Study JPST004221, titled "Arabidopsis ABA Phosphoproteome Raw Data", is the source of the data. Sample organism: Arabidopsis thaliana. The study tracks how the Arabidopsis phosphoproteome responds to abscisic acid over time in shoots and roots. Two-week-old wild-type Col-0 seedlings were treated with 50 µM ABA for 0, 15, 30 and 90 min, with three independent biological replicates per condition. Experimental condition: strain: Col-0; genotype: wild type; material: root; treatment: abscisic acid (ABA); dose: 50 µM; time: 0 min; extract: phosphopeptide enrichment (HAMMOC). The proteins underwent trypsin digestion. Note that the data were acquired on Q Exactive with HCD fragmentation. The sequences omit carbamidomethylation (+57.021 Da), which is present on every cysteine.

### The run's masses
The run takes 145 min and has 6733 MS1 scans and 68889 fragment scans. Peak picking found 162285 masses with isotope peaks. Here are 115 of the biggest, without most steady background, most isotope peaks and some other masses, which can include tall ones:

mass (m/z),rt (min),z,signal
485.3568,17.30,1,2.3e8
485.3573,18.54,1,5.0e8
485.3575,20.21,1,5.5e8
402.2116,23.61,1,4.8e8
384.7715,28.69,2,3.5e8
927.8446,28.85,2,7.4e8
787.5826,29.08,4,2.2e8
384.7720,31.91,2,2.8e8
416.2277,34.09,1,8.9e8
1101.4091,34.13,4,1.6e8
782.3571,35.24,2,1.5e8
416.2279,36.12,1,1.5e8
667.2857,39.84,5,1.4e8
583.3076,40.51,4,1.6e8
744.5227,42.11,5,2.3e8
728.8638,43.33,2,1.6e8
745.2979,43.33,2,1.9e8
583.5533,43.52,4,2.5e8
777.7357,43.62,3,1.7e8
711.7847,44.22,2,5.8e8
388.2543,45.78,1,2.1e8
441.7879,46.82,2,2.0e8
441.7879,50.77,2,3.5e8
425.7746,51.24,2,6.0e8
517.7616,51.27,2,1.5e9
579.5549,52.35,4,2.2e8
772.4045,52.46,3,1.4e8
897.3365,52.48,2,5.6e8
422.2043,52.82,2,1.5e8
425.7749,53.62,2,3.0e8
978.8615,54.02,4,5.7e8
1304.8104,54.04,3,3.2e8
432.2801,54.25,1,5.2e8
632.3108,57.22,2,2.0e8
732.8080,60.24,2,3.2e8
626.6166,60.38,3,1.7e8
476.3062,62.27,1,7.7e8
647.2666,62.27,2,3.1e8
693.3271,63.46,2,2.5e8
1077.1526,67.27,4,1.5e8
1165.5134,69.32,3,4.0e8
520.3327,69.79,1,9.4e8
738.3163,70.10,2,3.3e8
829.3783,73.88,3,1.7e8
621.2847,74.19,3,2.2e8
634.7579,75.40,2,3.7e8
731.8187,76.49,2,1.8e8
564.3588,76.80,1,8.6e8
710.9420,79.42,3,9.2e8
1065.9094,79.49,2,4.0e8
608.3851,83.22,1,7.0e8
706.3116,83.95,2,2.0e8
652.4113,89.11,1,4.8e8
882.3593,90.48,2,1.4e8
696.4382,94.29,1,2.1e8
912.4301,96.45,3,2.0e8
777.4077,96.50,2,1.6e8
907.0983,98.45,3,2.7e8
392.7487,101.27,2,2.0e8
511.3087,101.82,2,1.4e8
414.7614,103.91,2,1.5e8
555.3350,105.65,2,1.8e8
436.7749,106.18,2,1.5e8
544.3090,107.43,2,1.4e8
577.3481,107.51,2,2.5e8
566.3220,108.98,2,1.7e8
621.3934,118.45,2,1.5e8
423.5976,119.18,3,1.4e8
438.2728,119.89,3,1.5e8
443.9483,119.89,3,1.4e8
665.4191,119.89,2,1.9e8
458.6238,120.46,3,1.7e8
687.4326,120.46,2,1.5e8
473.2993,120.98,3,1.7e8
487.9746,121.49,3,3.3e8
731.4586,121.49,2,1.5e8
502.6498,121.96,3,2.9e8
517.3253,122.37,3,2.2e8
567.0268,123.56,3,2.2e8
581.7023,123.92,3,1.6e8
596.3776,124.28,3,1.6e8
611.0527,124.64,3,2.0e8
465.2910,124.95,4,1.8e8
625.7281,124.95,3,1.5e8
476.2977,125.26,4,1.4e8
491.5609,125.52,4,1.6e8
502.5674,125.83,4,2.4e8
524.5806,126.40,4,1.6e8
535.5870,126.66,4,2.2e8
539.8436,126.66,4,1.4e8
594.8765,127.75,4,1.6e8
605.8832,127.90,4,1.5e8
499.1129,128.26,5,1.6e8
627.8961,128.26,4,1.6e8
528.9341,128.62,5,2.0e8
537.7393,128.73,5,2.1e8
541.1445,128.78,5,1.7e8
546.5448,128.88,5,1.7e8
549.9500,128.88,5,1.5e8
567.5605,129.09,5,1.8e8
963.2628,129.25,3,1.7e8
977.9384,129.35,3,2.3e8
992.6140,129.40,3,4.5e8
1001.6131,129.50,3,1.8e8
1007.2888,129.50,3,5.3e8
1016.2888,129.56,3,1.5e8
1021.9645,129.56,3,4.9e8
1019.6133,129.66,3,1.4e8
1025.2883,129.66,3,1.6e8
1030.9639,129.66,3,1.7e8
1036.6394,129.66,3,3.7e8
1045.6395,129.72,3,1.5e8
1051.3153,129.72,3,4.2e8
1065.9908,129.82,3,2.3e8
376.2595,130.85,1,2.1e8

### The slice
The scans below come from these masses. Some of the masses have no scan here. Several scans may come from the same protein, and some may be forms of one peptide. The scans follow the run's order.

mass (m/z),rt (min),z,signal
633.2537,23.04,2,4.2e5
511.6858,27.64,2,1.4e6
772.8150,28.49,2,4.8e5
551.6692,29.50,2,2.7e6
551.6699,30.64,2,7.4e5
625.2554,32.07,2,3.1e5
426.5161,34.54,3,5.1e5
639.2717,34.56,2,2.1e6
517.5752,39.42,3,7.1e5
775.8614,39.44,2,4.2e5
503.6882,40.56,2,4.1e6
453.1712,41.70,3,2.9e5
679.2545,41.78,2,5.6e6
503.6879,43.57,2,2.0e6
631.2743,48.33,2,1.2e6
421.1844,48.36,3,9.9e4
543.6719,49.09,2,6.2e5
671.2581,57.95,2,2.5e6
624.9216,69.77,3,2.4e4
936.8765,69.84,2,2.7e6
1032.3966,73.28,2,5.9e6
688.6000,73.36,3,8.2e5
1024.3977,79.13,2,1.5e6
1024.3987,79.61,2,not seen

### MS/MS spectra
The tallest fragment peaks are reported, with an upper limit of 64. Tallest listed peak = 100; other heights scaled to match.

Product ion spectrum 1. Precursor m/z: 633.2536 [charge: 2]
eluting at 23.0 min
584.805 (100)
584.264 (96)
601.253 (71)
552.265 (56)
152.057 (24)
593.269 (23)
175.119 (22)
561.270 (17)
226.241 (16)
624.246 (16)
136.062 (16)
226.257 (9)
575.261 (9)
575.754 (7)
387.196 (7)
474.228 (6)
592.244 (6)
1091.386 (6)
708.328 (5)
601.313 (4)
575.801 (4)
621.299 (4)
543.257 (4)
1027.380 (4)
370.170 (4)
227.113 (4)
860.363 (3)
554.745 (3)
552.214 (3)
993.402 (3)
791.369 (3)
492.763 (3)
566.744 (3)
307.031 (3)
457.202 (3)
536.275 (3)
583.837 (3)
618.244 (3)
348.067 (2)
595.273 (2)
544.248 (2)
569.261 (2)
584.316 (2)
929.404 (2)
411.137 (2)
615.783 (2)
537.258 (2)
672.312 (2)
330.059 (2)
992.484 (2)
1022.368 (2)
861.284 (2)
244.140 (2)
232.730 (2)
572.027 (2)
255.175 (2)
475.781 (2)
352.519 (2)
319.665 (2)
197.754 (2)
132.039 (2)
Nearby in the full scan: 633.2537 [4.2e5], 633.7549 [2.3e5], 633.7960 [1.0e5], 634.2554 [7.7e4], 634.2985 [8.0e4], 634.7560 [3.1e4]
Potential peptides:
- SRS(+79.97)M(+15.99)SFSPDR: 0.98
Fragment annotation: [(175.119, "y1"), (387.196, "y3"), (474.228, "y4"), (621.299, "y5"), (708.328, "y6"), (1022.368, "y8"), (244.140, "b2"), (411.137, "b3"), (1091.386, "b9"), (370.170, "y3-NH3"), (457.202, "y4-NH3"), (791.369, "y7-CH4SO"), (227.113, "b2-NH3"), (861.284, "b7-H2O"), (993.402, "b9-H3PO4"), (1027.380, "b9-CH4SO"), (584.264, "precursor-H3PO4++"), (601.253, "precursor-CH4SO++"), (624.246, "precursor-H2O++")]

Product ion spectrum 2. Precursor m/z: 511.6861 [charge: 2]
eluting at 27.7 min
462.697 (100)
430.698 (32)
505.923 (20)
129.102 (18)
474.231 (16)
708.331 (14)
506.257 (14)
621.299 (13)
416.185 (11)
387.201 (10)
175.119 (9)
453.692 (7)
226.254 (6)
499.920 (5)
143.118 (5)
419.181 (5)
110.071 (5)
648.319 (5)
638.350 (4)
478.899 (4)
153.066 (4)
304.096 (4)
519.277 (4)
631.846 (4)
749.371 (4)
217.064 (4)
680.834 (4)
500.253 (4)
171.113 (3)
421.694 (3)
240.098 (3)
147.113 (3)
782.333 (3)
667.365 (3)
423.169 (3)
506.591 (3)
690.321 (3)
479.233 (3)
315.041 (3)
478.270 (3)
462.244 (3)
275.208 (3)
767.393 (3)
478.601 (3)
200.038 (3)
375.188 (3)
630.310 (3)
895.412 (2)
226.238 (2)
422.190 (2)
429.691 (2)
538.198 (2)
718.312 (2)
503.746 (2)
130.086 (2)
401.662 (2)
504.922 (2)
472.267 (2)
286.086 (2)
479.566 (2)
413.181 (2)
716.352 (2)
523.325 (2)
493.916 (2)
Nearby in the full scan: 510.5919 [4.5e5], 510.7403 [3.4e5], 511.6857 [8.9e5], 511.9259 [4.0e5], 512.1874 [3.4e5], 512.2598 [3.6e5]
Compared with scan 1, this peptide measures about 243.13 Da lighter. The peaks in common include scan 1's y1, y3, y4, y5 and y6.
Potential peptides:
- S(+79.97)M(+15.99)SFSPDR: 0.99
Fragment annotation: [(175.119, "y1"), (387.201, "y3"), (474.231, "y4"), (621.299, "y5"), (708.331, "y6"), (315.041, "b2"), (690.321, "y6-H2O"), (419.181, "y7-H2O++"), (217.064, "b2-H3PO4"), (304.096, "b3-H3PO4"), (538.198, "b5-H3PO4"), (462.697, "precursor-H3PO4++")]

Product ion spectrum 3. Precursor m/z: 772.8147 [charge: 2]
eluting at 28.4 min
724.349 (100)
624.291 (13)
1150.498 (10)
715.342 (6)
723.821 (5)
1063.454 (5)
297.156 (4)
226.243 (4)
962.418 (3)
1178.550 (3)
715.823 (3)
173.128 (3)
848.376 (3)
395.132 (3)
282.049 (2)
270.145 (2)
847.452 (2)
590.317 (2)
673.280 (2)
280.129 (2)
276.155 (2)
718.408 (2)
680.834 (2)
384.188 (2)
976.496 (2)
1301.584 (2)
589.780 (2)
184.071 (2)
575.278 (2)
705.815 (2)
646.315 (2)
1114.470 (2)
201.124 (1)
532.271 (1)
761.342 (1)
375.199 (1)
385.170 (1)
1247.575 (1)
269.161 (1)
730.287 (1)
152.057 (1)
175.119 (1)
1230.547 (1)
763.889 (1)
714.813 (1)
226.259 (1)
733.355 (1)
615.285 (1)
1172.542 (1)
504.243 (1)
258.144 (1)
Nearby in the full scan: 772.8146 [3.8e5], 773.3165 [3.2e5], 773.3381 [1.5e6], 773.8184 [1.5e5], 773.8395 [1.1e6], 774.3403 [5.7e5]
Potential peptides:
- S(+79.97)NLSTNSDAAEAER: 0.99
Fragment annotation: [(175.119, "y1"), (375.199, "y3"), (504.243, "y4"), (575.278, "y5"), (646.315, "y6"), (761.342, "y7"), (848.376, "y8"), (962.418, "y9"), (1150.498, "y11"), (282.049, "b2"), (395.132, "b3"), (184.071, "b2-H3PO4"), (297.156, "b3-H3PO4"), (384.188, "b4-H3PO4"), (723.821, "precursor-H3PO4++")]

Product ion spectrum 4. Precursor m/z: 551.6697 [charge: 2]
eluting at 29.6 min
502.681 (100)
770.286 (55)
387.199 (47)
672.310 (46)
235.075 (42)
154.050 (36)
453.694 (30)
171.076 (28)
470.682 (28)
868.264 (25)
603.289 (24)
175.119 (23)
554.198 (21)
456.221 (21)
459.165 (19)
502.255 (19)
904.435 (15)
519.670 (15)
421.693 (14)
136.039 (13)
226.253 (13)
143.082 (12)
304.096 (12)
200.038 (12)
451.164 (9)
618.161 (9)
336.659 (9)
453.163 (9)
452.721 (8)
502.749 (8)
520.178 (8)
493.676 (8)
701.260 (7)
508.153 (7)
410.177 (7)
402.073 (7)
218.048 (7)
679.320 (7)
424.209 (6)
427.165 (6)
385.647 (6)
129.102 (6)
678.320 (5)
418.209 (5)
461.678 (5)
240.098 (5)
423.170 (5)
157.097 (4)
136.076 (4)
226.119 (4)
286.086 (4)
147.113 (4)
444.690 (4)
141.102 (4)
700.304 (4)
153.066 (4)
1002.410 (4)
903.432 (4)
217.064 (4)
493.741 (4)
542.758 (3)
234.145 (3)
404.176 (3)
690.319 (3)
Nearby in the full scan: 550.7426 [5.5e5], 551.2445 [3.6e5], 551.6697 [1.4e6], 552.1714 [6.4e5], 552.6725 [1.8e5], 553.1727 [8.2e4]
Relative to scan 2, the neutral mass is about 79.97 Da heavier. Recurring here: scan 2's y1 and y3. Moved by the same mass: that scan's y4 to 554.198, y5 to 701.260.
Potential peptides:
- SM(+15.99)S(+79.97)FS(+79.97)PDR: 0.99
Fragment annotation: [(175.119, "y1"), (387.199, "y3"), (554.198, "y4"), (701.260, "y5"), (868.264, "y6"), (508.153, "y7++"), (235.075, "b2"), (402.073, "b3"), (456.221, "y4-H3PO4"), (603.289, "y5-H3PO4"), (770.286, "y6-H3PO4"), (385.647, "y6-H3PO4++"), (459.165, "y7-H3PO4++"), (171.076, "b2-CH4SO"), (217.064, "b2-H2O"), (304.096, "b3-H3PO4"), (451.164, "b4-H3PO4"), (618.161, "b5-H3PO4"), (502.681, "precursor-H3PO4++"), (519.670, "precursor-CH4SO++")]

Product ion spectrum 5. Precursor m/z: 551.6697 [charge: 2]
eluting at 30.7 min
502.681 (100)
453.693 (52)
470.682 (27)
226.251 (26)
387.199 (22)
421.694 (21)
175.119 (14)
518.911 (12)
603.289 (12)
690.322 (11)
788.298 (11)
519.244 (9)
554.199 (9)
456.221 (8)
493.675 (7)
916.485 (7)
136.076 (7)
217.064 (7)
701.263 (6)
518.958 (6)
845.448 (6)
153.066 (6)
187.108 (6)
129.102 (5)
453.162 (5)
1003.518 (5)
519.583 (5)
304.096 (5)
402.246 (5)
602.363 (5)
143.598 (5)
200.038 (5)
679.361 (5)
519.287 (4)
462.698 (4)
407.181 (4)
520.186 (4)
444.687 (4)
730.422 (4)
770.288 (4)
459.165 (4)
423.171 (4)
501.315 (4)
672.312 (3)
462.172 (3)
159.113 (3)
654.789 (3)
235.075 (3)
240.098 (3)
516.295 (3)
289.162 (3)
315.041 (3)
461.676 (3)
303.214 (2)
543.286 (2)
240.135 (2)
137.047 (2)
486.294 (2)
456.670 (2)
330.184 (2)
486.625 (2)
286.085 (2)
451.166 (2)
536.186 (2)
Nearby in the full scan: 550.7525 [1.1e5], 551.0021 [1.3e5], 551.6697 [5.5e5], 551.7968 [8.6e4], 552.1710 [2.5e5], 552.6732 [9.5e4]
The same precursor as scan 4. A modification may sit on another residue here, which would move the fragments between the two sites. Recurring here: scan 4's y1, y3, y4 and y5.
Potential peptides:
- S(+79.97)M(+15.99)SFS(+79.97)PDR: 0.99
Fragment annotation: [(175.119, "y1"), (387.199, "y3"), (554.199, "y4"), (701.263, "y5"), (788.298, "y6"), (315.041, "b2"), (456.221, "y4-H3PO4"), (536.186, "y4-H2O"), (603.289, "y5-H3PO4"), (690.322, "y6-H3PO4"), (770.288, "y6-H2O"), (459.165, "y7-H2O++"), (217.064, "b2-H3PO4"), (304.096, "b3-H3PO4"), (451.166, "b4-H3PO4"), (502.681, "precursor-H3PO4++"), (235.075, "int M(+15.99)S")]
Probably mixed in: VSADQTVINR (2+, m/z 551.80): b2 187.108, y2 289.162, y3 402.246, y4 501.315, y5 602.363, y6 730.422, y7 845.448, y8 916.485, y9 1003.518

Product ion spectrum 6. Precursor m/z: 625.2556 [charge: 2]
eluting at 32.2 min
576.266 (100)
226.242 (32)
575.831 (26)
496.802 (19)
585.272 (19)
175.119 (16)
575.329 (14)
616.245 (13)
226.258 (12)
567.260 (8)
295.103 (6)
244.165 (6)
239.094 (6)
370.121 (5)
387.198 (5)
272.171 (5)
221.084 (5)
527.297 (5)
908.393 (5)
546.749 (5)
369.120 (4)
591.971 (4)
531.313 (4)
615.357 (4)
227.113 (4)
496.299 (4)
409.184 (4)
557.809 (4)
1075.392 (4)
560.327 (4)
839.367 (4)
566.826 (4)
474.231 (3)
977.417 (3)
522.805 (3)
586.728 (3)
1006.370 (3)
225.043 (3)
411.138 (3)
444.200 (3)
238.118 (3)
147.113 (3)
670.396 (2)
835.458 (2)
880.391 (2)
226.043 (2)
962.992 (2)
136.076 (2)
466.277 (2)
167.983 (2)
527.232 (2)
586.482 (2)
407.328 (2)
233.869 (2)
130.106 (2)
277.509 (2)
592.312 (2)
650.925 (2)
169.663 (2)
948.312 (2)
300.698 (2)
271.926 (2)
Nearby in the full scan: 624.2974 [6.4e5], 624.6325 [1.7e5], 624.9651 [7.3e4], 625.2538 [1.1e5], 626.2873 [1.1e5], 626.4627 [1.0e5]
Against scan 1, the neutral mass is about 16.00 Da lighter. Shared peaks include that scan's b3, y1, y3 and y4. Moved by the same mass: that scan's b9 to 1075.392, y8 to 1006.370.
Potential peptides:
- SRS(+79.97)MSFSPDR: 0.95
Fragment annotation: [(175.119, "y1"), (387.198, "y3"), (474.231, "y4"), (839.367, "y7"), (1006.370, "y8"), (411.138, "b3"), (1075.392, "b9"), (908.393, "y8-H3PO4"), (227.113, "b2-NH3"), (444.200, "b4-H3PO4"), (977.417, "b9-H3PO4"), (576.266, "precursor-H3PO4++"), (616.245, "precursor-H2O++")]

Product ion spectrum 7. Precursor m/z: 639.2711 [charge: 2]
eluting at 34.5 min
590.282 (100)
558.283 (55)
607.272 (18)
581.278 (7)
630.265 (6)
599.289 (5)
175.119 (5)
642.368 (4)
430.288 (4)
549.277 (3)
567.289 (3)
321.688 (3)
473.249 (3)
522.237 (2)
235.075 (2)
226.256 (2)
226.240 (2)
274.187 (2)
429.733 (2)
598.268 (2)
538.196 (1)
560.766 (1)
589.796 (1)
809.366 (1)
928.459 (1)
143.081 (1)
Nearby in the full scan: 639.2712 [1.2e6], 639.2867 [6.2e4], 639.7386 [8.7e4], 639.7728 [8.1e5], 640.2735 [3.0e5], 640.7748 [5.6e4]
Potential peptides:
- SM(+15.99)SFS(+79.97)PDRVR: 0.99
Fragment annotation: [(175.119, "y1"), (274.187, "y2"), (430.288, "y3"), (642.368, "y5"), (321.688, "y5++"), (809.366, "y6"), (522.237, "y8++"), (235.075, "b2"), (429.733, "y7-H3PO4++"), (473.249, "y8-H3PO4++"), (538.196, "b5-H3PO4"), (590.282, "precursor-H3PO4++"), (607.272, "precursor-CH4SO++"), (630.265, "precursor-H2O++")]

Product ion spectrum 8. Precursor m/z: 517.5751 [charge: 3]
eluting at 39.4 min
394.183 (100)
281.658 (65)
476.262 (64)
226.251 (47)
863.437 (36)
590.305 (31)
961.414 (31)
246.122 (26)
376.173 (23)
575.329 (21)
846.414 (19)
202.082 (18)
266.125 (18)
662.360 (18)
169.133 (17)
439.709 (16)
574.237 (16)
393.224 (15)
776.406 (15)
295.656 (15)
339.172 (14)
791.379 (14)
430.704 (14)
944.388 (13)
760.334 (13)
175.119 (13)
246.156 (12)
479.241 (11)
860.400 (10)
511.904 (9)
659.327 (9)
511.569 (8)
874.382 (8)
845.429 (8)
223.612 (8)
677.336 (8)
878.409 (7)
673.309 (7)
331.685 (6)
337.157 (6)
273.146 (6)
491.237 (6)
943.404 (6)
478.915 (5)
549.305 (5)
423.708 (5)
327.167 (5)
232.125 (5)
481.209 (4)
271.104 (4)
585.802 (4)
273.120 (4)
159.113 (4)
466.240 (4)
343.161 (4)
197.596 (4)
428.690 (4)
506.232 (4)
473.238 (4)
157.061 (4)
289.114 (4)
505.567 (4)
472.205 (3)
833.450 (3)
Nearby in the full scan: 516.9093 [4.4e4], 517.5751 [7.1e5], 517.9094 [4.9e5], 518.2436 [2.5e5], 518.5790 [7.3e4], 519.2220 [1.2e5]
Potential peptides:
- HQQPVSNSVT(+79.97)FAR: 0.99
Fragment annotation: [(175.119, "y1"), (246.156, "y2"), (393.224, "y3"), (574.237, "y4"), (673.309, "y5"), (337.157, "y5++"), (760.334, "y6"), (874.382, "y7"), (961.414, "y8"), (481.209, "y8++"), (266.125, "b2"), (394.183, "b3"), (197.596, "b3++"), (491.237, "b4"), (246.122, "b4++"), (590.305, "b5"), (295.656, "b5++"), (677.336, "b6"), (339.172, "b6++"), (791.379, "b7"), (878.409, "b8"), (439.709, "b8++"), (476.262, "y4-H3PO4"), (575.329, "y5-H3PO4"), (662.360, "y6-H3PO4"), (331.685, "y6-H3PO4++"), (776.406, "y7-H3PO4"), (428.690, "y7-H2O++"), (863.437, "y8-H3PO4"), (943.404, "y8-H2O"), (944.388, "y8-NH3"), (472.205, "y8-H2O++"), (376.173, "b3-H2O"), (659.327, "b6-H2O"), (860.400, "b8-H2O"), (430.704, "b8-H2O++"), (511.569, "precursor-H2O+++"), (511.904, "precursor-NH3+++"), (202.082, "int SN"), (271.104, "int SNS-H2O"), (289.114, "int SNS")]

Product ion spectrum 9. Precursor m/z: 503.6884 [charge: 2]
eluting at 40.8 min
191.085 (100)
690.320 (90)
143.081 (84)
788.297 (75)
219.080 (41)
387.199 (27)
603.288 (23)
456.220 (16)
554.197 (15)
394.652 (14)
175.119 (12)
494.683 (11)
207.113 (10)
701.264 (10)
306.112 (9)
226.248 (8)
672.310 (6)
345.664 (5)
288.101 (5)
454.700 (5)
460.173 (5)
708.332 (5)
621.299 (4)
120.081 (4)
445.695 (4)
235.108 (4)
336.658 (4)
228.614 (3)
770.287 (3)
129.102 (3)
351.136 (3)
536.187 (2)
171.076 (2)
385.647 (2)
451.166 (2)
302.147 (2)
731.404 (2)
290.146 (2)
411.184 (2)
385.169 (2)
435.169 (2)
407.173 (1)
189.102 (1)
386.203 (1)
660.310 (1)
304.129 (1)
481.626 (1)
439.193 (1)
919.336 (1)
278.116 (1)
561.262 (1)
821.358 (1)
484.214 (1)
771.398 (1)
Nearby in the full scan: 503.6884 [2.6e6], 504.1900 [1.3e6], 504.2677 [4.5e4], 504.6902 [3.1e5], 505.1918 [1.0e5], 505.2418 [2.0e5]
Compared with scan 4, this peptide measures about 95.96 Da lighter. Shared peaks include that scan's y1, y3, y4 and y5. Moved by the same mass, divided by the ion's charge: scan 4's b3 to 306.112, y7++ to 460.173.
Potential peptides:
- SMSFS(+79.97)PDR: 0.99
Fragment annotation: [(175.119, "y1"), (290.146, "y2"), (387.199, "y3"), (554.197, "y4"), (701.264, "y5"), (351.136, "y5++"), (788.297, "y6"), (394.652, "y6++"), (919.336, "y7"), (460.173, "y7++"), (219.080, "b2"), (306.112, "b3"), (456.220, "y4-H3PO4"), (536.187, "y4-H2O"), (228.614, "y4-H3PO4++"), (603.288, "y5-H3PO4"), (302.147, "y5-H3PO4++"), (690.320, "y6-H3PO4"), (770.287, "y6-H2O"), (345.664, "y6-H3PO4++"), (385.647, "y6-H2O++"), (821.358, "y7-H3PO4"), (411.184, "y7-H3PO4++"), (451.166, "y7-H2O++"), (288.101, "b3-H2O"), (435.169, "b4-H2O"), (191.085, "a2"), (278.116, "a3"), (454.700, "precursor-H3PO4++"), (494.683, "precursor-H2O++"), (207.113, "int SF-CO"), (235.108, "int SF"), (120.081, "immonium F")]

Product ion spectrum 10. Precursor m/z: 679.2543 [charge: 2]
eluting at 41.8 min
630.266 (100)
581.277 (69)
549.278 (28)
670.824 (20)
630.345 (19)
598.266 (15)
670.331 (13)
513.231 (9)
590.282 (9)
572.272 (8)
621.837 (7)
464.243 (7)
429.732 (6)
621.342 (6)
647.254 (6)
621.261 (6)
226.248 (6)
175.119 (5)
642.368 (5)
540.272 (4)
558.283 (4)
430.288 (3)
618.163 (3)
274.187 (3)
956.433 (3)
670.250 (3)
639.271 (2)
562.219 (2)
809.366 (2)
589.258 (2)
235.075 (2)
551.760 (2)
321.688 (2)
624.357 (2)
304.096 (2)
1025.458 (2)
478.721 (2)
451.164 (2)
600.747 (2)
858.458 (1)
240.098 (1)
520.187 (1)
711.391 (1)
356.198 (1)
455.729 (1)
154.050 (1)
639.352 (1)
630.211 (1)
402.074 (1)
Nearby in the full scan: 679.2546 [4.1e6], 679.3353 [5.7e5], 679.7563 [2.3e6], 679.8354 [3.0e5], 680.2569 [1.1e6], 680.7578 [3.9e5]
Compared with scan 7, this peptide measures about 79.97 Da heavier. The peaks in common include that scan's b2, y1, y2, y3, y5, y5++ and y6. Moved by the same mass, divided by the ion's charge: scan 7's y8++ to 562.219.
Potential peptides:
- SM(+15.99)S(+79.97)FS(+79.97)PDRVR: 0.99
Fragment annotation: [(175.119, "y1"), (274.187, "y2"), (430.288, "y3"), (642.368, "y5"), (321.688, "y5++"), (809.366, "y6"), (956.433, "y7"), (478.721, "y7++"), (562.219, "y8++"), (235.075, "b2"), (402.074, "b3"), (624.357, "y5-H2O"), (711.391, "y6-H3PO4"), (356.198, "y6-H3PO4++"), (858.458, "y7-H3PO4"), (429.732, "y7-H3PO4++"), (1025.458, "y8-H3PO4"), (513.231, "y8-H3PO4++"), (304.096, "b3-H3PO4"), (451.164, "b4-H3PO4"), (618.163, "b5-H3PO4"), (630.266, "precursor-H3PO4++"), (647.254, "precursor-CH4SO++"), (670.250, "precursor-H2O++")]

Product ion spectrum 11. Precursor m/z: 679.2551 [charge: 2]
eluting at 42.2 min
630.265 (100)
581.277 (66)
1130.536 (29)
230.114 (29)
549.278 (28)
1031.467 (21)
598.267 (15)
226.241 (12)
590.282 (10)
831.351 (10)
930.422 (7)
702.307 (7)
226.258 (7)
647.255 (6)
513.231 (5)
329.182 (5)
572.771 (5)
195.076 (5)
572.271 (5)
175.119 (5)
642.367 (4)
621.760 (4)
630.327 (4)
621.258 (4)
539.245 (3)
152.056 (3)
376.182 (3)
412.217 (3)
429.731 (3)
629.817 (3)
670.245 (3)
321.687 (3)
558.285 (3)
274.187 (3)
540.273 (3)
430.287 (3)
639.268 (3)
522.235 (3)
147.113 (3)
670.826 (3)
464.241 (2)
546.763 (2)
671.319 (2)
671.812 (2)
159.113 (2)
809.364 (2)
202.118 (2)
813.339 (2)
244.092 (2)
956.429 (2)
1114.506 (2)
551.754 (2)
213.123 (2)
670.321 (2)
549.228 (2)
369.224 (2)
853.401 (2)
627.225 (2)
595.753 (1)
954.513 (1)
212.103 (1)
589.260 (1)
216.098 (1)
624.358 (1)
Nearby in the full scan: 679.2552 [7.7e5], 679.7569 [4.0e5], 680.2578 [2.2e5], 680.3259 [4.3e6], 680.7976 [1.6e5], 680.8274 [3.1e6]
The same precursor as scan 10 and at about the same time. A modification may sit on another residue here, which would move the fragments between the two sites. Shared peaks include scan 10's y1, y2, y3, y5, y5++, y6 and y7.
Potential peptides:
- S(+79.97)M(+15.99)SFS(+79.97)PDRVR: 0.98
Fragment annotation: [(175.119, "y1"), (274.187, "y2"), (430.287, "y3"), (642.367, "y5"), (321.687, "y5++"), (809.364, "y6"), (956.429, "y7"), (522.235, "y8++"), (595.753, "y9++"), (624.358, "y5-H2O"), (429.731, "y7-H3PO4++"), (513.231, "y8-H2O++"), (546.763, "y9-H3PO4++"), (630.265, "precursor-H3PO4++"), (647.255, "precursor-CH4SO++"), (670.245, "precursor-H2O++")]

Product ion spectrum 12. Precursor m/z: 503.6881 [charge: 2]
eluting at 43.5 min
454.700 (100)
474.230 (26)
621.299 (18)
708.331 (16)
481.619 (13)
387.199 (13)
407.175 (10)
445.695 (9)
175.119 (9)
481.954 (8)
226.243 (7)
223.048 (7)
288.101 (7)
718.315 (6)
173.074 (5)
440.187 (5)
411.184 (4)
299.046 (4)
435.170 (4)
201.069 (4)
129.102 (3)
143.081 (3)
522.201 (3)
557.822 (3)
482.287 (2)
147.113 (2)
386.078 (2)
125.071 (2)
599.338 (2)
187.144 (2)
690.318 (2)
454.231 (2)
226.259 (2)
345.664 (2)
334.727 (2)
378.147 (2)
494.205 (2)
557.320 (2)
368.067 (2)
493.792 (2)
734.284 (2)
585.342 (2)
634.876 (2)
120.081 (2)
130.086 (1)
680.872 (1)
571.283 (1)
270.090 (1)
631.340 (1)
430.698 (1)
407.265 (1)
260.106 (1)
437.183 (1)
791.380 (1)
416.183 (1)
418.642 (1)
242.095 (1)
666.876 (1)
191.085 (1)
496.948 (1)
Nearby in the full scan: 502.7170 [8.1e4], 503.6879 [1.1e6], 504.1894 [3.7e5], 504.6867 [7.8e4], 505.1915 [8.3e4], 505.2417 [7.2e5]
Compared with scan 2, this peptide measures about 16.00 Da lighter. The peaks in common include that scan's y1, y3, y4, y5 and y6. Shifted by that mass: that scan's b2 to 299.046.
Potential peptides:
- S(+79.97)MSFSPDR: 0.99
Fragment annotation: [(175.119, "y1"), (387.199, "y3"), (474.230, "y4"), (621.299, "y5"), (708.331, "y6"), (299.046, "b2"), (386.078, "b3"), (690.318, "y6-H2O"), (345.664, "y6-H2O++"), (411.184, "y7-H2O++"), (201.069, "b2-H3PO4"), (288.101, "b3-H3PO4"), (368.067, "b3-H2O"), (435.170, "b4-H3PO4"), (522.201, "b5-H3PO4"), (734.284, "b7-H3PO4"), (454.700, "precursor-H3PO4++"), (120.081, "immonium F")]

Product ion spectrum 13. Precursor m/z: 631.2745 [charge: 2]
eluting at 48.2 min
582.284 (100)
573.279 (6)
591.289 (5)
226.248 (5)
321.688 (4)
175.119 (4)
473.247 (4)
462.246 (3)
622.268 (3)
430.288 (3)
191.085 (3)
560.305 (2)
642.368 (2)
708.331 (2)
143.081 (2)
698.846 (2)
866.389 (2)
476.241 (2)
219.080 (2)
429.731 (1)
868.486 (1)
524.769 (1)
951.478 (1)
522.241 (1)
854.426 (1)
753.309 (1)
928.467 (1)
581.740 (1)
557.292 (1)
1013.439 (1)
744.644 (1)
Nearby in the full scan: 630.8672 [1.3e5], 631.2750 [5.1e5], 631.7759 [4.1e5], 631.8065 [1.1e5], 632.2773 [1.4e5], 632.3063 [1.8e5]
Compared with scan 7, the neutral mass is about 15.99 Da lighter. Shared peaks include scan 7's y1, y3, y5, y5++ and y8++. Moved by the same mass: scan 7's b2 to 219.080.
Potential peptides:
- SMSFS(+79.97)PDRVR: 0.98
Fragment annotation: [(175.119, "y1"), (430.288, "y3"), (642.368, "y5"), (321.688, "y5++"), (522.241, "y8++"), (219.080, "b2"), (429.731, "y7-H3PO4++"), (473.247, "y8-H3PO4++"), (191.085, "a2"), (582.284, "precursor-H3PO4++"), (622.268, "precursor-H2O++")]

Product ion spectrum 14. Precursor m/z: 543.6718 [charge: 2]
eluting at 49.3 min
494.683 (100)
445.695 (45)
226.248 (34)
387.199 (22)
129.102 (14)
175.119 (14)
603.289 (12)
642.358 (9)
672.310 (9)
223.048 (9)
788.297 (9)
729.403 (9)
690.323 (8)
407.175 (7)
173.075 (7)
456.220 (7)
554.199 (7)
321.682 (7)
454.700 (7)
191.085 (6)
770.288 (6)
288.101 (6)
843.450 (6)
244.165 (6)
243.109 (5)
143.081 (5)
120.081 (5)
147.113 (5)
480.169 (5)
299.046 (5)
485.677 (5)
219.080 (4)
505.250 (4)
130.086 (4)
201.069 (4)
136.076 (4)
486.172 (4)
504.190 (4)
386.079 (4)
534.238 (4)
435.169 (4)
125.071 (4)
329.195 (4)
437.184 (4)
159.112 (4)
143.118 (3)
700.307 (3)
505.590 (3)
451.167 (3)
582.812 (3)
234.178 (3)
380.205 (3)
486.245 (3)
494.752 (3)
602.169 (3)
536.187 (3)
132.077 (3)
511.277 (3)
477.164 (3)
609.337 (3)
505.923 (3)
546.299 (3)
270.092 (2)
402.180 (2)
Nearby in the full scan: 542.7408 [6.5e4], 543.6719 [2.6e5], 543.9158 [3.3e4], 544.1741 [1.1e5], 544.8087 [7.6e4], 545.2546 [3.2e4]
Relative to scan 9, the neutral mass is about 79.97 Da heavier. Recurring here: scan 9's y1, y3, y4 and y6. Shifted by that mass: scan 9's b2 to 299.046, b3 to 386.079.
Potential peptides:
- S(+79.97)MSFS(+79.97)PDR: 0.95
Fragment annotation: [(175.119, "y1"), (387.199, "y3"), (554.199, "y4"), (788.297, "y6"), (299.046, "b2"), (386.079, "b3"), (456.220, "y4-H3PO4"), (536.187, "y4-H2O"), (603.289, "y5-H3PO4"), (690.323, "y6-H3PO4"), (770.288, "y6-H2O"), (451.167, "y7-H2O++"), (201.069, "b2-H3PO4"), (288.101, "b3-H3PO4"), (435.169, "b4-H3PO4"), (602.169, "b5-H3PO4"), (494.683, "precursor-H3PO4++"), (191.085, "int MS-CO"), (219.080, "int MS"), (120.081, "immonium F")]

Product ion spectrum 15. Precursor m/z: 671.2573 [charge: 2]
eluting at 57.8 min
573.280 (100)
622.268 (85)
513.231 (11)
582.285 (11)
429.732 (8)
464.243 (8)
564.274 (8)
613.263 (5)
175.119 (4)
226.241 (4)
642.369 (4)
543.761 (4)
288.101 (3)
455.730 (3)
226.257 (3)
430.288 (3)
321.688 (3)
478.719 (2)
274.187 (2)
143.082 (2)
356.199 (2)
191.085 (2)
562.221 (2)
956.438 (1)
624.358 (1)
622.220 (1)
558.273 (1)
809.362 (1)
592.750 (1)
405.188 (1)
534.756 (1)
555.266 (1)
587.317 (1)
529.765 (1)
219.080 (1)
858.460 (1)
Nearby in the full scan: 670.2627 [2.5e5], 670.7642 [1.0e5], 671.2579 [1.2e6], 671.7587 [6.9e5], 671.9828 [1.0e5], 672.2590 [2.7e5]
Against scan 13, the neutral mass is about 79.97 Da heavier. Shared peaks include that scan's b2, y1, y3, y5 and y5++. Moved by the same mass, divided by the ion's charge: scan 13's y8++ to 562.221.
Potential peptides:
- SMS(+79.97)FS(+79.97)PDRVR: 0.99
Fragment annotation: [(175.119, "y1"), (274.187, "y2"), (430.288, "y3"), (642.369, "y5"), (321.688, "y5++"), (809.362, "y6"), (405.188, "y6++"), (956.438, "y7"), (478.719, "y7++"), (562.221, "y8++"), (219.080, "b2"), (624.358, "y5-H2O"), (356.199, "y6-H3PO4++"), (858.460, "y7-H3PO4"), (429.732, "y7-H3PO4++"), (513.231, "y8-H3PO4++"), (288.101, "b3-H3PO4"), (191.085, "a2"), (622.268, "precursor-H3PO4++")]

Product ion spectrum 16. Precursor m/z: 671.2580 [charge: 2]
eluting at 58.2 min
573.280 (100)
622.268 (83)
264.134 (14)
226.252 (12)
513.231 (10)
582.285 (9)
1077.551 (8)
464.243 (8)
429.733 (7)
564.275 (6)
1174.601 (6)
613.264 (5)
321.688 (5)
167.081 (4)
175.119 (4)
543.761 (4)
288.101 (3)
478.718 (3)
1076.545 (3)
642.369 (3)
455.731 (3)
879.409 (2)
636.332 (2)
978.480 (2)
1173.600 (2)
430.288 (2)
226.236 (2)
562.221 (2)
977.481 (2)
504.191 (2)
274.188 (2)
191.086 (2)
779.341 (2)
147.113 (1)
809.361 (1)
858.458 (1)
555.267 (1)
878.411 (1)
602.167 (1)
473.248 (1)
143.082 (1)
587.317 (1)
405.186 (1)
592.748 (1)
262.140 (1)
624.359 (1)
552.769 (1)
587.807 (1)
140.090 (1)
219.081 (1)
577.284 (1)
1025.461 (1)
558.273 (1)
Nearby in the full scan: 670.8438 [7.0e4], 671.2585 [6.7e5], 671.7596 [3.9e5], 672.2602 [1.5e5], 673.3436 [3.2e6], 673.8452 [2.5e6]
The same precursor as scan 15 and at about the same time. The peaks in common include scan 15's y2, y3, y5, y5++, y6, y6++, y7++ and y8++.
Potential peptides:
- SMS(+79.97)FS(+79.97)PDRVR: 0.99
Fragment annotation: [(175.119, "y1"), (274.188, "y2"), (430.288, "y3"), (642.369, "y5"), (321.688, "y5++"), (809.361, "y6"), (405.186, "y6++"), (478.718, "y7++"), (562.221, "y8++"), (219.081, "b2"), (624.359, "y5-H2O"), (858.458, "y7-H3PO4"), (429.733, "y7-H3PO4++"), (1025.461, "y8-H3PO4"), (513.231, "y8-H3PO4++"), (288.101, "b3-H3PO4"), (602.167, "b5-H3PO4"), (191.086, "a2"), (622.268, "precursor-H3PO4++")]

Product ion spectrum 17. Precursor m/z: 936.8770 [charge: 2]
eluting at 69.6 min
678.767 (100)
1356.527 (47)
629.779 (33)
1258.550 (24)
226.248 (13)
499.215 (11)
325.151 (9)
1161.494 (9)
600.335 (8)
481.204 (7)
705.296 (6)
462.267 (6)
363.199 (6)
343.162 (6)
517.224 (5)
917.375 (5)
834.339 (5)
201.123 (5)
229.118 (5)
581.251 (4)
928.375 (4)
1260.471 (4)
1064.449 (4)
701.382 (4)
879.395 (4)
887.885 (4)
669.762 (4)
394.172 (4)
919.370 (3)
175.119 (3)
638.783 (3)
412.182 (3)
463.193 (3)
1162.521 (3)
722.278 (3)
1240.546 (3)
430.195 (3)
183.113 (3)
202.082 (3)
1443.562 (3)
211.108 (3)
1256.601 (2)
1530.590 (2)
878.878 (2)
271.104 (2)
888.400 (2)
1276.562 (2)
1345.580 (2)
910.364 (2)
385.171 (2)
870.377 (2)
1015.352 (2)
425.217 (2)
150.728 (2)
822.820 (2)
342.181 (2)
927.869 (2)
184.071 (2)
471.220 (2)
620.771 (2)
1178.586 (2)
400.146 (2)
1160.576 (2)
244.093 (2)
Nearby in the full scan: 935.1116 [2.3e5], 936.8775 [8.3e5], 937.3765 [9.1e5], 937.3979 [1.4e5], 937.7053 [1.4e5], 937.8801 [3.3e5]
Potential peptides:
- EVNSSPPFT(+79.97)EY(+79.97)VSTR: 0.99
Fragment annotation: [(175.119, "y1"), (363.199, "y3"), (462.267, "y4"), (705.296, "y5"), (834.339, "y6"), (1015.352, "y7"), (1356.527, "y10"), (678.767, "y10++"), (1443.562, "y11"), (722.278, "y11++"), (1530.590, "y12"), (822.820, "y13++"), (229.118, "b2"), (343.162, "b3"), (430.195, "b4"), (517.224, "b5"), (917.375, "y7-H3PO4"), (1064.449, "y8-H3PO4"), (1161.494, "y9-H3PO4"), (581.251, "y9-H3PO4++"), (1258.550, "y10-H3PO4"), (629.779, "y10-H3PO4++"), (669.762, "y10-H2O++"), (1345.580, "y11-H3PO4"), (211.108, "b2-H2O"), (325.151, "b3-H2O"), (412.182, "b4-H2O"), (499.215, "b5-H2O"), (201.123, "a2"), (887.885, "precursor-H3PO4++"), (927.869, "precursor-H2O++"), (184.071, "int NS-H2O"), (202.082, "int NS"), (342.181, "int PPF")]

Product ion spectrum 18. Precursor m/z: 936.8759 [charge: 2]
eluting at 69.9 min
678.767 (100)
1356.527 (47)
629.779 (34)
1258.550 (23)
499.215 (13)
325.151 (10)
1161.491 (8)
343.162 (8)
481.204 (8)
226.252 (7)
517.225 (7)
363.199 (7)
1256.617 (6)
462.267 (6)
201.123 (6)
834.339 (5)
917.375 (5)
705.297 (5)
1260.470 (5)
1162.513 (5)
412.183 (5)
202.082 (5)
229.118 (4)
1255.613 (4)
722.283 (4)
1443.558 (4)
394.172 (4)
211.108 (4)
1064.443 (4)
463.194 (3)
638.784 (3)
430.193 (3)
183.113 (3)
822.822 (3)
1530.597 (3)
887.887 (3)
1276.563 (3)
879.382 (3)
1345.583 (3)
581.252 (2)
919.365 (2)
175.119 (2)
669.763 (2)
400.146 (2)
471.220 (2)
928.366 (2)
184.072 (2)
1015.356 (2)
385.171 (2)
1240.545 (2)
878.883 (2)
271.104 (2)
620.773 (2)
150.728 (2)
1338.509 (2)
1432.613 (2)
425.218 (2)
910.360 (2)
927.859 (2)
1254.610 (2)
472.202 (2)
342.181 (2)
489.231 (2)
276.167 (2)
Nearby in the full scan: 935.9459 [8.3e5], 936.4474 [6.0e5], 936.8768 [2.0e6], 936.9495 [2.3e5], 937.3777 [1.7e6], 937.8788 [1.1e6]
Same precursor as scan 17 and at about the same time. Shared peaks include scan 17's y6, y7, y10, y10++, y11, y11++, y12 and y13++.
Potential peptides:
- EVNSSPPFT(+79.97)EY(+79.97)VSTR: 0.99
Fragment annotation: [(175.119, "y1"), (276.167, "y2"), (363.199, "y3"), (462.267, "y4"), (705.297, "y5"), (834.339, "y6"), (1015.356, "y7"), (1356.527, "y10"), (678.767, "y10++"), (1443.558, "y11"), (722.283, "y11++"), (1530.597, "y12"), (822.822, "y13++"), (229.118, "b2"), (343.162, "b3"), (430.193, "b4"), (517.225, "b5"), (917.375, "y7-H3PO4"), (1064.443, "y8-H3PO4"), (1161.491, "y9-H3PO4"), (581.252, "y9-H3PO4++"), (1258.550, "y10-H3PO4"), (1338.509, "y10-H2O"), (629.779, "y10-H3PO4++"), (669.763, "y10-H2O++"), (1345.583, "y11-H3PO4"), (1432.613, "y12-H3PO4"), (211.108, "b2-H2O"), (325.151, "b3-H2O"), (412.183, "b4-H2O"), (499.215, "b5-H2O"), (201.123, "a2"), (489.231, "a5"), (887.887, "precursor-H3PO4++"), (928.366, "precursor-NH3++"), (184.072, "int NS-H2O"), (202.082, "int NS"), (342.181, "int PPF")]

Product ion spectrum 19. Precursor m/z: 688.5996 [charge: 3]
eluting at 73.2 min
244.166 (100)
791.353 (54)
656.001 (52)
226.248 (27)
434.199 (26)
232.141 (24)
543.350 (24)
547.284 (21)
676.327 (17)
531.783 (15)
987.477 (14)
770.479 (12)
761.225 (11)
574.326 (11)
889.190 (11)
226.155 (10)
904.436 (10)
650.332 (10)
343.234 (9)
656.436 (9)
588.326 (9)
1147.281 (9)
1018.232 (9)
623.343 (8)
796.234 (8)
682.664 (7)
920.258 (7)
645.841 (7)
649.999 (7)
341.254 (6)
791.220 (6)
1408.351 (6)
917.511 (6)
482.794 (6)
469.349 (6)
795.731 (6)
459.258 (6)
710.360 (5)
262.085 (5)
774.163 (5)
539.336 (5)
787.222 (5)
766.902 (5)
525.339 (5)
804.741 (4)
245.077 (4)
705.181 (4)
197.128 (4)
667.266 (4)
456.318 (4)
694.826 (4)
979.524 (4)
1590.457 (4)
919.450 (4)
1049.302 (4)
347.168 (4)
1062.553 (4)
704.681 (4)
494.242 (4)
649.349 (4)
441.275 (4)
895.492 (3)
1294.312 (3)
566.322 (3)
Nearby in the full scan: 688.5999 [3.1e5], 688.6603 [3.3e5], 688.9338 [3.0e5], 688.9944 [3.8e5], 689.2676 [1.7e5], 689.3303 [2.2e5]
Potential peptides:
- M(+15.99)GGDS(+79.97)DDDEEM(+15.99)NLSLVPK: 0.99
Fragment annotation: [(244.166, "y2"), (343.234, "y3"), (456.318, "y4"), (543.350, "y5"), (656.436, "y6"), (770.479, "y7"), (917.511, "y8"), (459.258, "y8++"), (262.085, "b3"), (774.163, "b7"), (889.190, "b8"), (1018.232, "b9"), (1147.281, "b10"), (1294.312, "b11"), (1408.351, "b12"), (226.155, "y2-H2O"), (525.339, "y5-H2O"), (791.220, "b8-H3PO4"), (920.258, "b9-H3PO4"), (1049.302, "b10-H3PO4"), (1590.457, "b14-H2O"), (667.266, "precursor-CH4SO+++")]

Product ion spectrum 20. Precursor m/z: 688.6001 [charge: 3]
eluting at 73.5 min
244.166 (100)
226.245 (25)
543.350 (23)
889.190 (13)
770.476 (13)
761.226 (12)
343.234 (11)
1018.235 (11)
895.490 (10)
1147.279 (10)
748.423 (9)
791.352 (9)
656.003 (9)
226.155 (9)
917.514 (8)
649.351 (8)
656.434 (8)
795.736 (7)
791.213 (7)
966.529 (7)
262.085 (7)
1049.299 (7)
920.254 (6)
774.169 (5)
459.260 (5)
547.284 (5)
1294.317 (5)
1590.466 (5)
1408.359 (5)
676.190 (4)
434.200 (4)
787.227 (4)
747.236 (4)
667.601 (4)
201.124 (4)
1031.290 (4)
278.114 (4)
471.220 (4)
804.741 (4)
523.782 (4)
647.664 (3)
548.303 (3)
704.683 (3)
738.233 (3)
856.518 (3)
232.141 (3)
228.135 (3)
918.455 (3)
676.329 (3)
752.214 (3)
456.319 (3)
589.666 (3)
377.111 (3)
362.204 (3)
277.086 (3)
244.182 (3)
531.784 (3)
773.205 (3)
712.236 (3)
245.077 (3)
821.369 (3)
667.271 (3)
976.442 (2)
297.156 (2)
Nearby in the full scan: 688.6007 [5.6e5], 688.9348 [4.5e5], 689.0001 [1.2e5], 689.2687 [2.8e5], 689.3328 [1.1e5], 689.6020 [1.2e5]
The same precursor as scan 19 and at about the same time. Shared peaks include scan 19's y2, y3, y4, y5, y6, y7, y8 and y8++.
Potential peptides:
- M(+15.99)GGDS(+79.97)DDDEEM(+15.99)NLSLVPK: 0.99
Fragment annotation: [(244.166, "y2"), (343.234, "y3"), (456.319, "y4"), (543.350, "y5"), (656.434, "y6"), (770.476, "y7"), (917.514, "y8"), (459.260, "y8++"), (523.782, "y9++"), (262.085, "b3"), (377.111, "b4"), (774.169, "b7"), (889.190, "b8"), (1018.235, "b9"), (1147.279, "b10"), (1294.317, "b11"), (1408.359, "b12"), (226.155, "y2-H2O"), (676.190, "b7-H3PO4"), (791.213, "b8-H3PO4"), (920.254, "b9-H3PO4"), (1049.299, "b10-H3PO4"), (1590.466, "b14-H2O"), (667.271, "precursor-CH4SO+++"), (201.124, "int LS"), (228.135, "int NL"), (245.077, "int DE"), (277.086, "int EM(+15.99)"), (667.601, "precursor-CH4SO+++ isotope")]

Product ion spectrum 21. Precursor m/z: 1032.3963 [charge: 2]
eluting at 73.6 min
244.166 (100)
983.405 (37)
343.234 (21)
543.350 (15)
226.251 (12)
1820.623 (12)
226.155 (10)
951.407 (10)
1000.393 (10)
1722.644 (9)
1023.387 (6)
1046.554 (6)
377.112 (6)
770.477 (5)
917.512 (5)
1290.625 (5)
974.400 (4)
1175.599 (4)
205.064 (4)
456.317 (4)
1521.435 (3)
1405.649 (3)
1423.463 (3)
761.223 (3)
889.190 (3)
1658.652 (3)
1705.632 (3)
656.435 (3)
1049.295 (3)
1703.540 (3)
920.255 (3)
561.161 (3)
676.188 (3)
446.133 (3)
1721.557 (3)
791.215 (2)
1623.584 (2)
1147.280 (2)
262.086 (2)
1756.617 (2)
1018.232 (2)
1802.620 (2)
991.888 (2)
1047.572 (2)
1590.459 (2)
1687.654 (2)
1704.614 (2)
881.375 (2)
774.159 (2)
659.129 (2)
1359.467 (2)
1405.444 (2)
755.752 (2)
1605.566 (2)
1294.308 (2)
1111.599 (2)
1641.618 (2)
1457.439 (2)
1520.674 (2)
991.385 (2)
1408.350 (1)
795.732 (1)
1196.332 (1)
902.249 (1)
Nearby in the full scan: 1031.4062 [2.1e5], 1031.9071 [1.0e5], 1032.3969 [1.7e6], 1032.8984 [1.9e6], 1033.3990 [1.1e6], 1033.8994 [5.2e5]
Same neutral mass as scan 20, in a different charge state and at about the same time. Recurring here: scan 20's b12, y2, y3, y4, y5, y6, y7 and y8.
Potential peptides:
- M(+15.99)GGDS(+79.97)DDDEEM(+15.99)NLSLVPK: 0.99
Fragment annotation: [(244.166, "y2"), (343.234, "y3"), (456.317, "y4"), (543.350, "y5"), (656.435, "y6"), (770.477, "y7"), (917.512, "y8"), (1046.554, "y9"), (1175.599, "y10"), (1290.625, "y11"), (1405.649, "y12"), (1520.674, "y13"), (205.064, "b2"), (262.086, "b3"), (377.112, "b4"), (774.159, "b7"), (889.190, "b8"), (1018.232, "b9"), (1147.280, "b10"), (1294.308, "b11"), (1408.350, "b12"), (1521.435, "b13"), (1721.557, "b15"), (1820.623, "b16"), (226.155, "y2-H2O"), (1111.599, "y10-CH4SO"), (881.375, "y16-H3PO4++"), (446.133, "b5-H3PO4"), (561.161, "b6-H3PO4"), (676.188, "b7-H3PO4"), (791.215, "b8-H3PO4"), (920.255, "b9-H3PO4"), (1049.295, "b10-H3PO4"), (1196.332, "b11-H3PO4"), (1423.463, "b13-H3PO4"), (1457.439, "b13-CH4SO"), (1590.459, "b14-H2O"), (1623.584, "b15-H3PO4"), (1703.540, "b15-H2O"), (1722.644, "b16-H3PO4"), (1756.617, "b16-CH4SO"), (1802.620, "b16-H2O"), (983.405, "precursor-H3PO4++"), (1000.393, "precursor-CH4SO++"), (1023.387, "precursor-H2O++")]

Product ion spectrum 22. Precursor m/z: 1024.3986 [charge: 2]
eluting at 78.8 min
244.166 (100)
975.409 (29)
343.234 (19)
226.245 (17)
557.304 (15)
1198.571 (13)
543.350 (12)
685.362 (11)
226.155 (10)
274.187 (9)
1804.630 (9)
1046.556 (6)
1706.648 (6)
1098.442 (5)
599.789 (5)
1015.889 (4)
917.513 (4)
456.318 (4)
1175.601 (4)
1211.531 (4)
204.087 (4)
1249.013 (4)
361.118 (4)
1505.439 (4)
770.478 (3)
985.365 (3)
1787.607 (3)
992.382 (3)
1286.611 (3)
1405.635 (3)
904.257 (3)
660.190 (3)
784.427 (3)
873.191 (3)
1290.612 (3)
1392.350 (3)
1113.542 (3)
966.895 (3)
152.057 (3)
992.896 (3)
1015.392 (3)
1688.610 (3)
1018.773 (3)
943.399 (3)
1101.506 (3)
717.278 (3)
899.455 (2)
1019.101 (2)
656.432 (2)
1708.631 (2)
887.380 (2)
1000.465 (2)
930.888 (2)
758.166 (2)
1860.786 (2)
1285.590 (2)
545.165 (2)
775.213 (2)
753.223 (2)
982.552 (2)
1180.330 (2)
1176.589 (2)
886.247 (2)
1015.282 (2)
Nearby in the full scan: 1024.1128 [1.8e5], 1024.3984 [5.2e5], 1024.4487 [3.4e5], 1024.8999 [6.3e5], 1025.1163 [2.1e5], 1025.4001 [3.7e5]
Against scan 19, the neutral mass is about 15.99 Da lighter. The peaks in common include scan 19's y2, y3, y4, y5, y6, y7 and y8. Moved by the same mass: scan 19's b7 to 758.166, b8 to 873.191, b12 to 1392.350.
Potential peptides:
- MGGDS(+79.97)DDDEEM(+15.99)NLSLVPK: 0.99
Fragment annotation: [(244.166, "y2"), (343.234, "y3"), (456.318, "y4"), (543.350, "y5"), (656.432, "y6"), (770.478, "y7"), (917.513, "y8"), (1046.556, "y9"), (1175.601, "y10"), (361.118, "b4"), (758.166, "b7"), (873.191, "b8"), (1392.350, "b12"), (1505.439, "b13"), (1804.630, "b16"), (226.155, "y2-H2O"), (982.552, "y9-CH4SO"), (545.165, "b6-H3PO4"), (660.190, "b7-H3PO4"), (775.213, "b8-H3PO4"), (904.257, "b9-H3PO4"), (1180.330, "b11-H3PO4"), (1706.648, "b16-H3PO4"), (1787.607, "b16-NH3"), (975.409, "precursor-H3PO4++"), (1015.392, "precursor-H2O++"), (1015.889, "precursor-NH3++")]

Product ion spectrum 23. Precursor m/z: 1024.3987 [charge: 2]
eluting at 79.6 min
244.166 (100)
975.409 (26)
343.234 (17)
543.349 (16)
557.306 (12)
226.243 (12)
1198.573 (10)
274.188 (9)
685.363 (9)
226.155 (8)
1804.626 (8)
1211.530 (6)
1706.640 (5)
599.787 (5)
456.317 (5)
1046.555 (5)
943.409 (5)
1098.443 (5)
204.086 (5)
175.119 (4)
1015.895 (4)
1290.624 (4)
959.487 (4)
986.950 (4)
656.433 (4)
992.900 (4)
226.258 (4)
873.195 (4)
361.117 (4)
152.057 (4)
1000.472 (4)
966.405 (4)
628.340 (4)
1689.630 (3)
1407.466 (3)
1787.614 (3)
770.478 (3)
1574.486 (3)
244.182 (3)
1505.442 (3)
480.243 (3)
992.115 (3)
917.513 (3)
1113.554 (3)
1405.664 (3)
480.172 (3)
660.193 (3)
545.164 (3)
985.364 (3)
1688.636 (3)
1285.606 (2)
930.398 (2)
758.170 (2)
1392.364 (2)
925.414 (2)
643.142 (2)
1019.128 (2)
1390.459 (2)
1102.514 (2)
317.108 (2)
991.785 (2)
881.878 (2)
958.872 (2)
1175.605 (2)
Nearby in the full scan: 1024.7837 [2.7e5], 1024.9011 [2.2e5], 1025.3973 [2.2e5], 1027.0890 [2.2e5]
Same precursor as scan 22. The peaks in common include that scan's y3, y4, y5, y6, y7, y8, y9 and y10.
Potential peptides:
- MGGDS(+79.97)DDDEEM(+15.99)NLSLVPK: 0.99
Fragment annotation: [(244.166, "y2"), (343.234, "y3"), (456.317, "y4"), (543.349, "y5"), (656.433, "y6"), (770.478, "y7"), (917.513, "y8"), (1046.555, "y9"), (1175.605, "y10"), (1290.624, "y11"), (958.872, "y17++"), (361.117, "b4"), (643.142, "b6"), (758.170, "b7"), (873.195, "b8"), (1392.364, "b12"), (1505.442, "b13"), (1804.626, "b16"), (226.155, "y2-H2O"), (545.164, "b6-H3PO4"), (660.193, "b7-H3PO4"), (1407.466, "b13-H3PO4"), (1706.640, "b16-H3PO4"), (1787.614, "b16-NH3"), (975.409, "precursor-H3PO4++")]

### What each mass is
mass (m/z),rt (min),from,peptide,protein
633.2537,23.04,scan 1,SRS(+79.97)M(+15.99)SFSPDR,VLN4
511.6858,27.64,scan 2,S(+79.97)M(+15.99)SFSPDR,VLN4
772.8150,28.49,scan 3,S(+79.97)NLSTNSDAAEAER,CSLD3
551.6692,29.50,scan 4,SM(+15.99)S(+79.97)FS(+79.97)PDR,VLN4
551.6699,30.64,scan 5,S(+79.97)M(+15.99)SFS(+79.97)PDR,VLN4
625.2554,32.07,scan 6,SRS(+79.97)MSFSPDR,VLN4
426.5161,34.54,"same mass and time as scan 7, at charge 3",SM(+15.99)SFS(+79.97)PDRVR,VLN4
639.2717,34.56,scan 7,SM(+15.99)SFS(+79.97)PDRVR,VLN4
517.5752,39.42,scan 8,HQQPVSNSVT(+79.97)FAR,CSLD3
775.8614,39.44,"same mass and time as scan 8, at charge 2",HQQPVSNSVT(+79.97)FAR,CSLD3
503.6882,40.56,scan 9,SMSFS(+79.97)PDR,VLN4
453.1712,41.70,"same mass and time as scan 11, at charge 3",S(+79.97)M(+15.99)SFS(+79.97)PDRVR,VLN4
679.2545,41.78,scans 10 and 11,SM(+15.99)S(+79.97)FS(+79.97)PDRVR,VLN4
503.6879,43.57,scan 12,S(+79.97)MSFSPDR,VLN4
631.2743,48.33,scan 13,SMSFS(+79.97)PDRVR,VLN4
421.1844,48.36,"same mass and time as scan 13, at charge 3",SMSFS(+79.97)PDRVR,VLN4
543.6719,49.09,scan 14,S(+79.97)MSFS(+79.97)PDR,VLN4
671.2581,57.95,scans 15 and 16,SMS(+79.97)FS(+79.97)PDRVR,VLN4
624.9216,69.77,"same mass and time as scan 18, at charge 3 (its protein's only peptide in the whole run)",EVNSSPPFT(+79.97)EY(+79.97)VSTR,cyclin-dependent kinase (A0A654FQU0) (rests on one peptide)
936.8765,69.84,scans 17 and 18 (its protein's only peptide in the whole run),EVNSSPPFT(+79.97)EY(+79.97)VSTR,cyclin-dependent kinase (A0A654FQU0) (rests on one peptide)
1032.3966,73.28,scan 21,M(+15.99)GGDS(+79.97)DDDEEM(+15.99)NLSLVPK,CSLD3
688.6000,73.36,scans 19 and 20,M(+15.99)GGDS(+79.97)DDDEEM(+15.99)NLSLVPK,CSLD3
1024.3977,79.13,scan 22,MGGDS(+79.97)DDDEEM(+15.99)NLSLVPK,CSLD3
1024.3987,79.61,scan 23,MGGDS(+79.97)DDDEEM(+15.99)NLSLVPK,CSLD3

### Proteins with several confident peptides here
- Scans 1, 2, 4, 5, 6, 7, 9, 10, 11, 12, 13, 14, 15 and 16: 3 peptides of Villin-4 (VLN4, O65570). These scans cover residues 771-782 of its 974 residues.
- Scans 3, 8, 19, 20, 21, 22 and 23: 3 peptides of Cellulose synthase-like protein D3 (CSLD3, Q9M9M4). These scans cover residues 12-38 and 751-768 of its 1145 residues.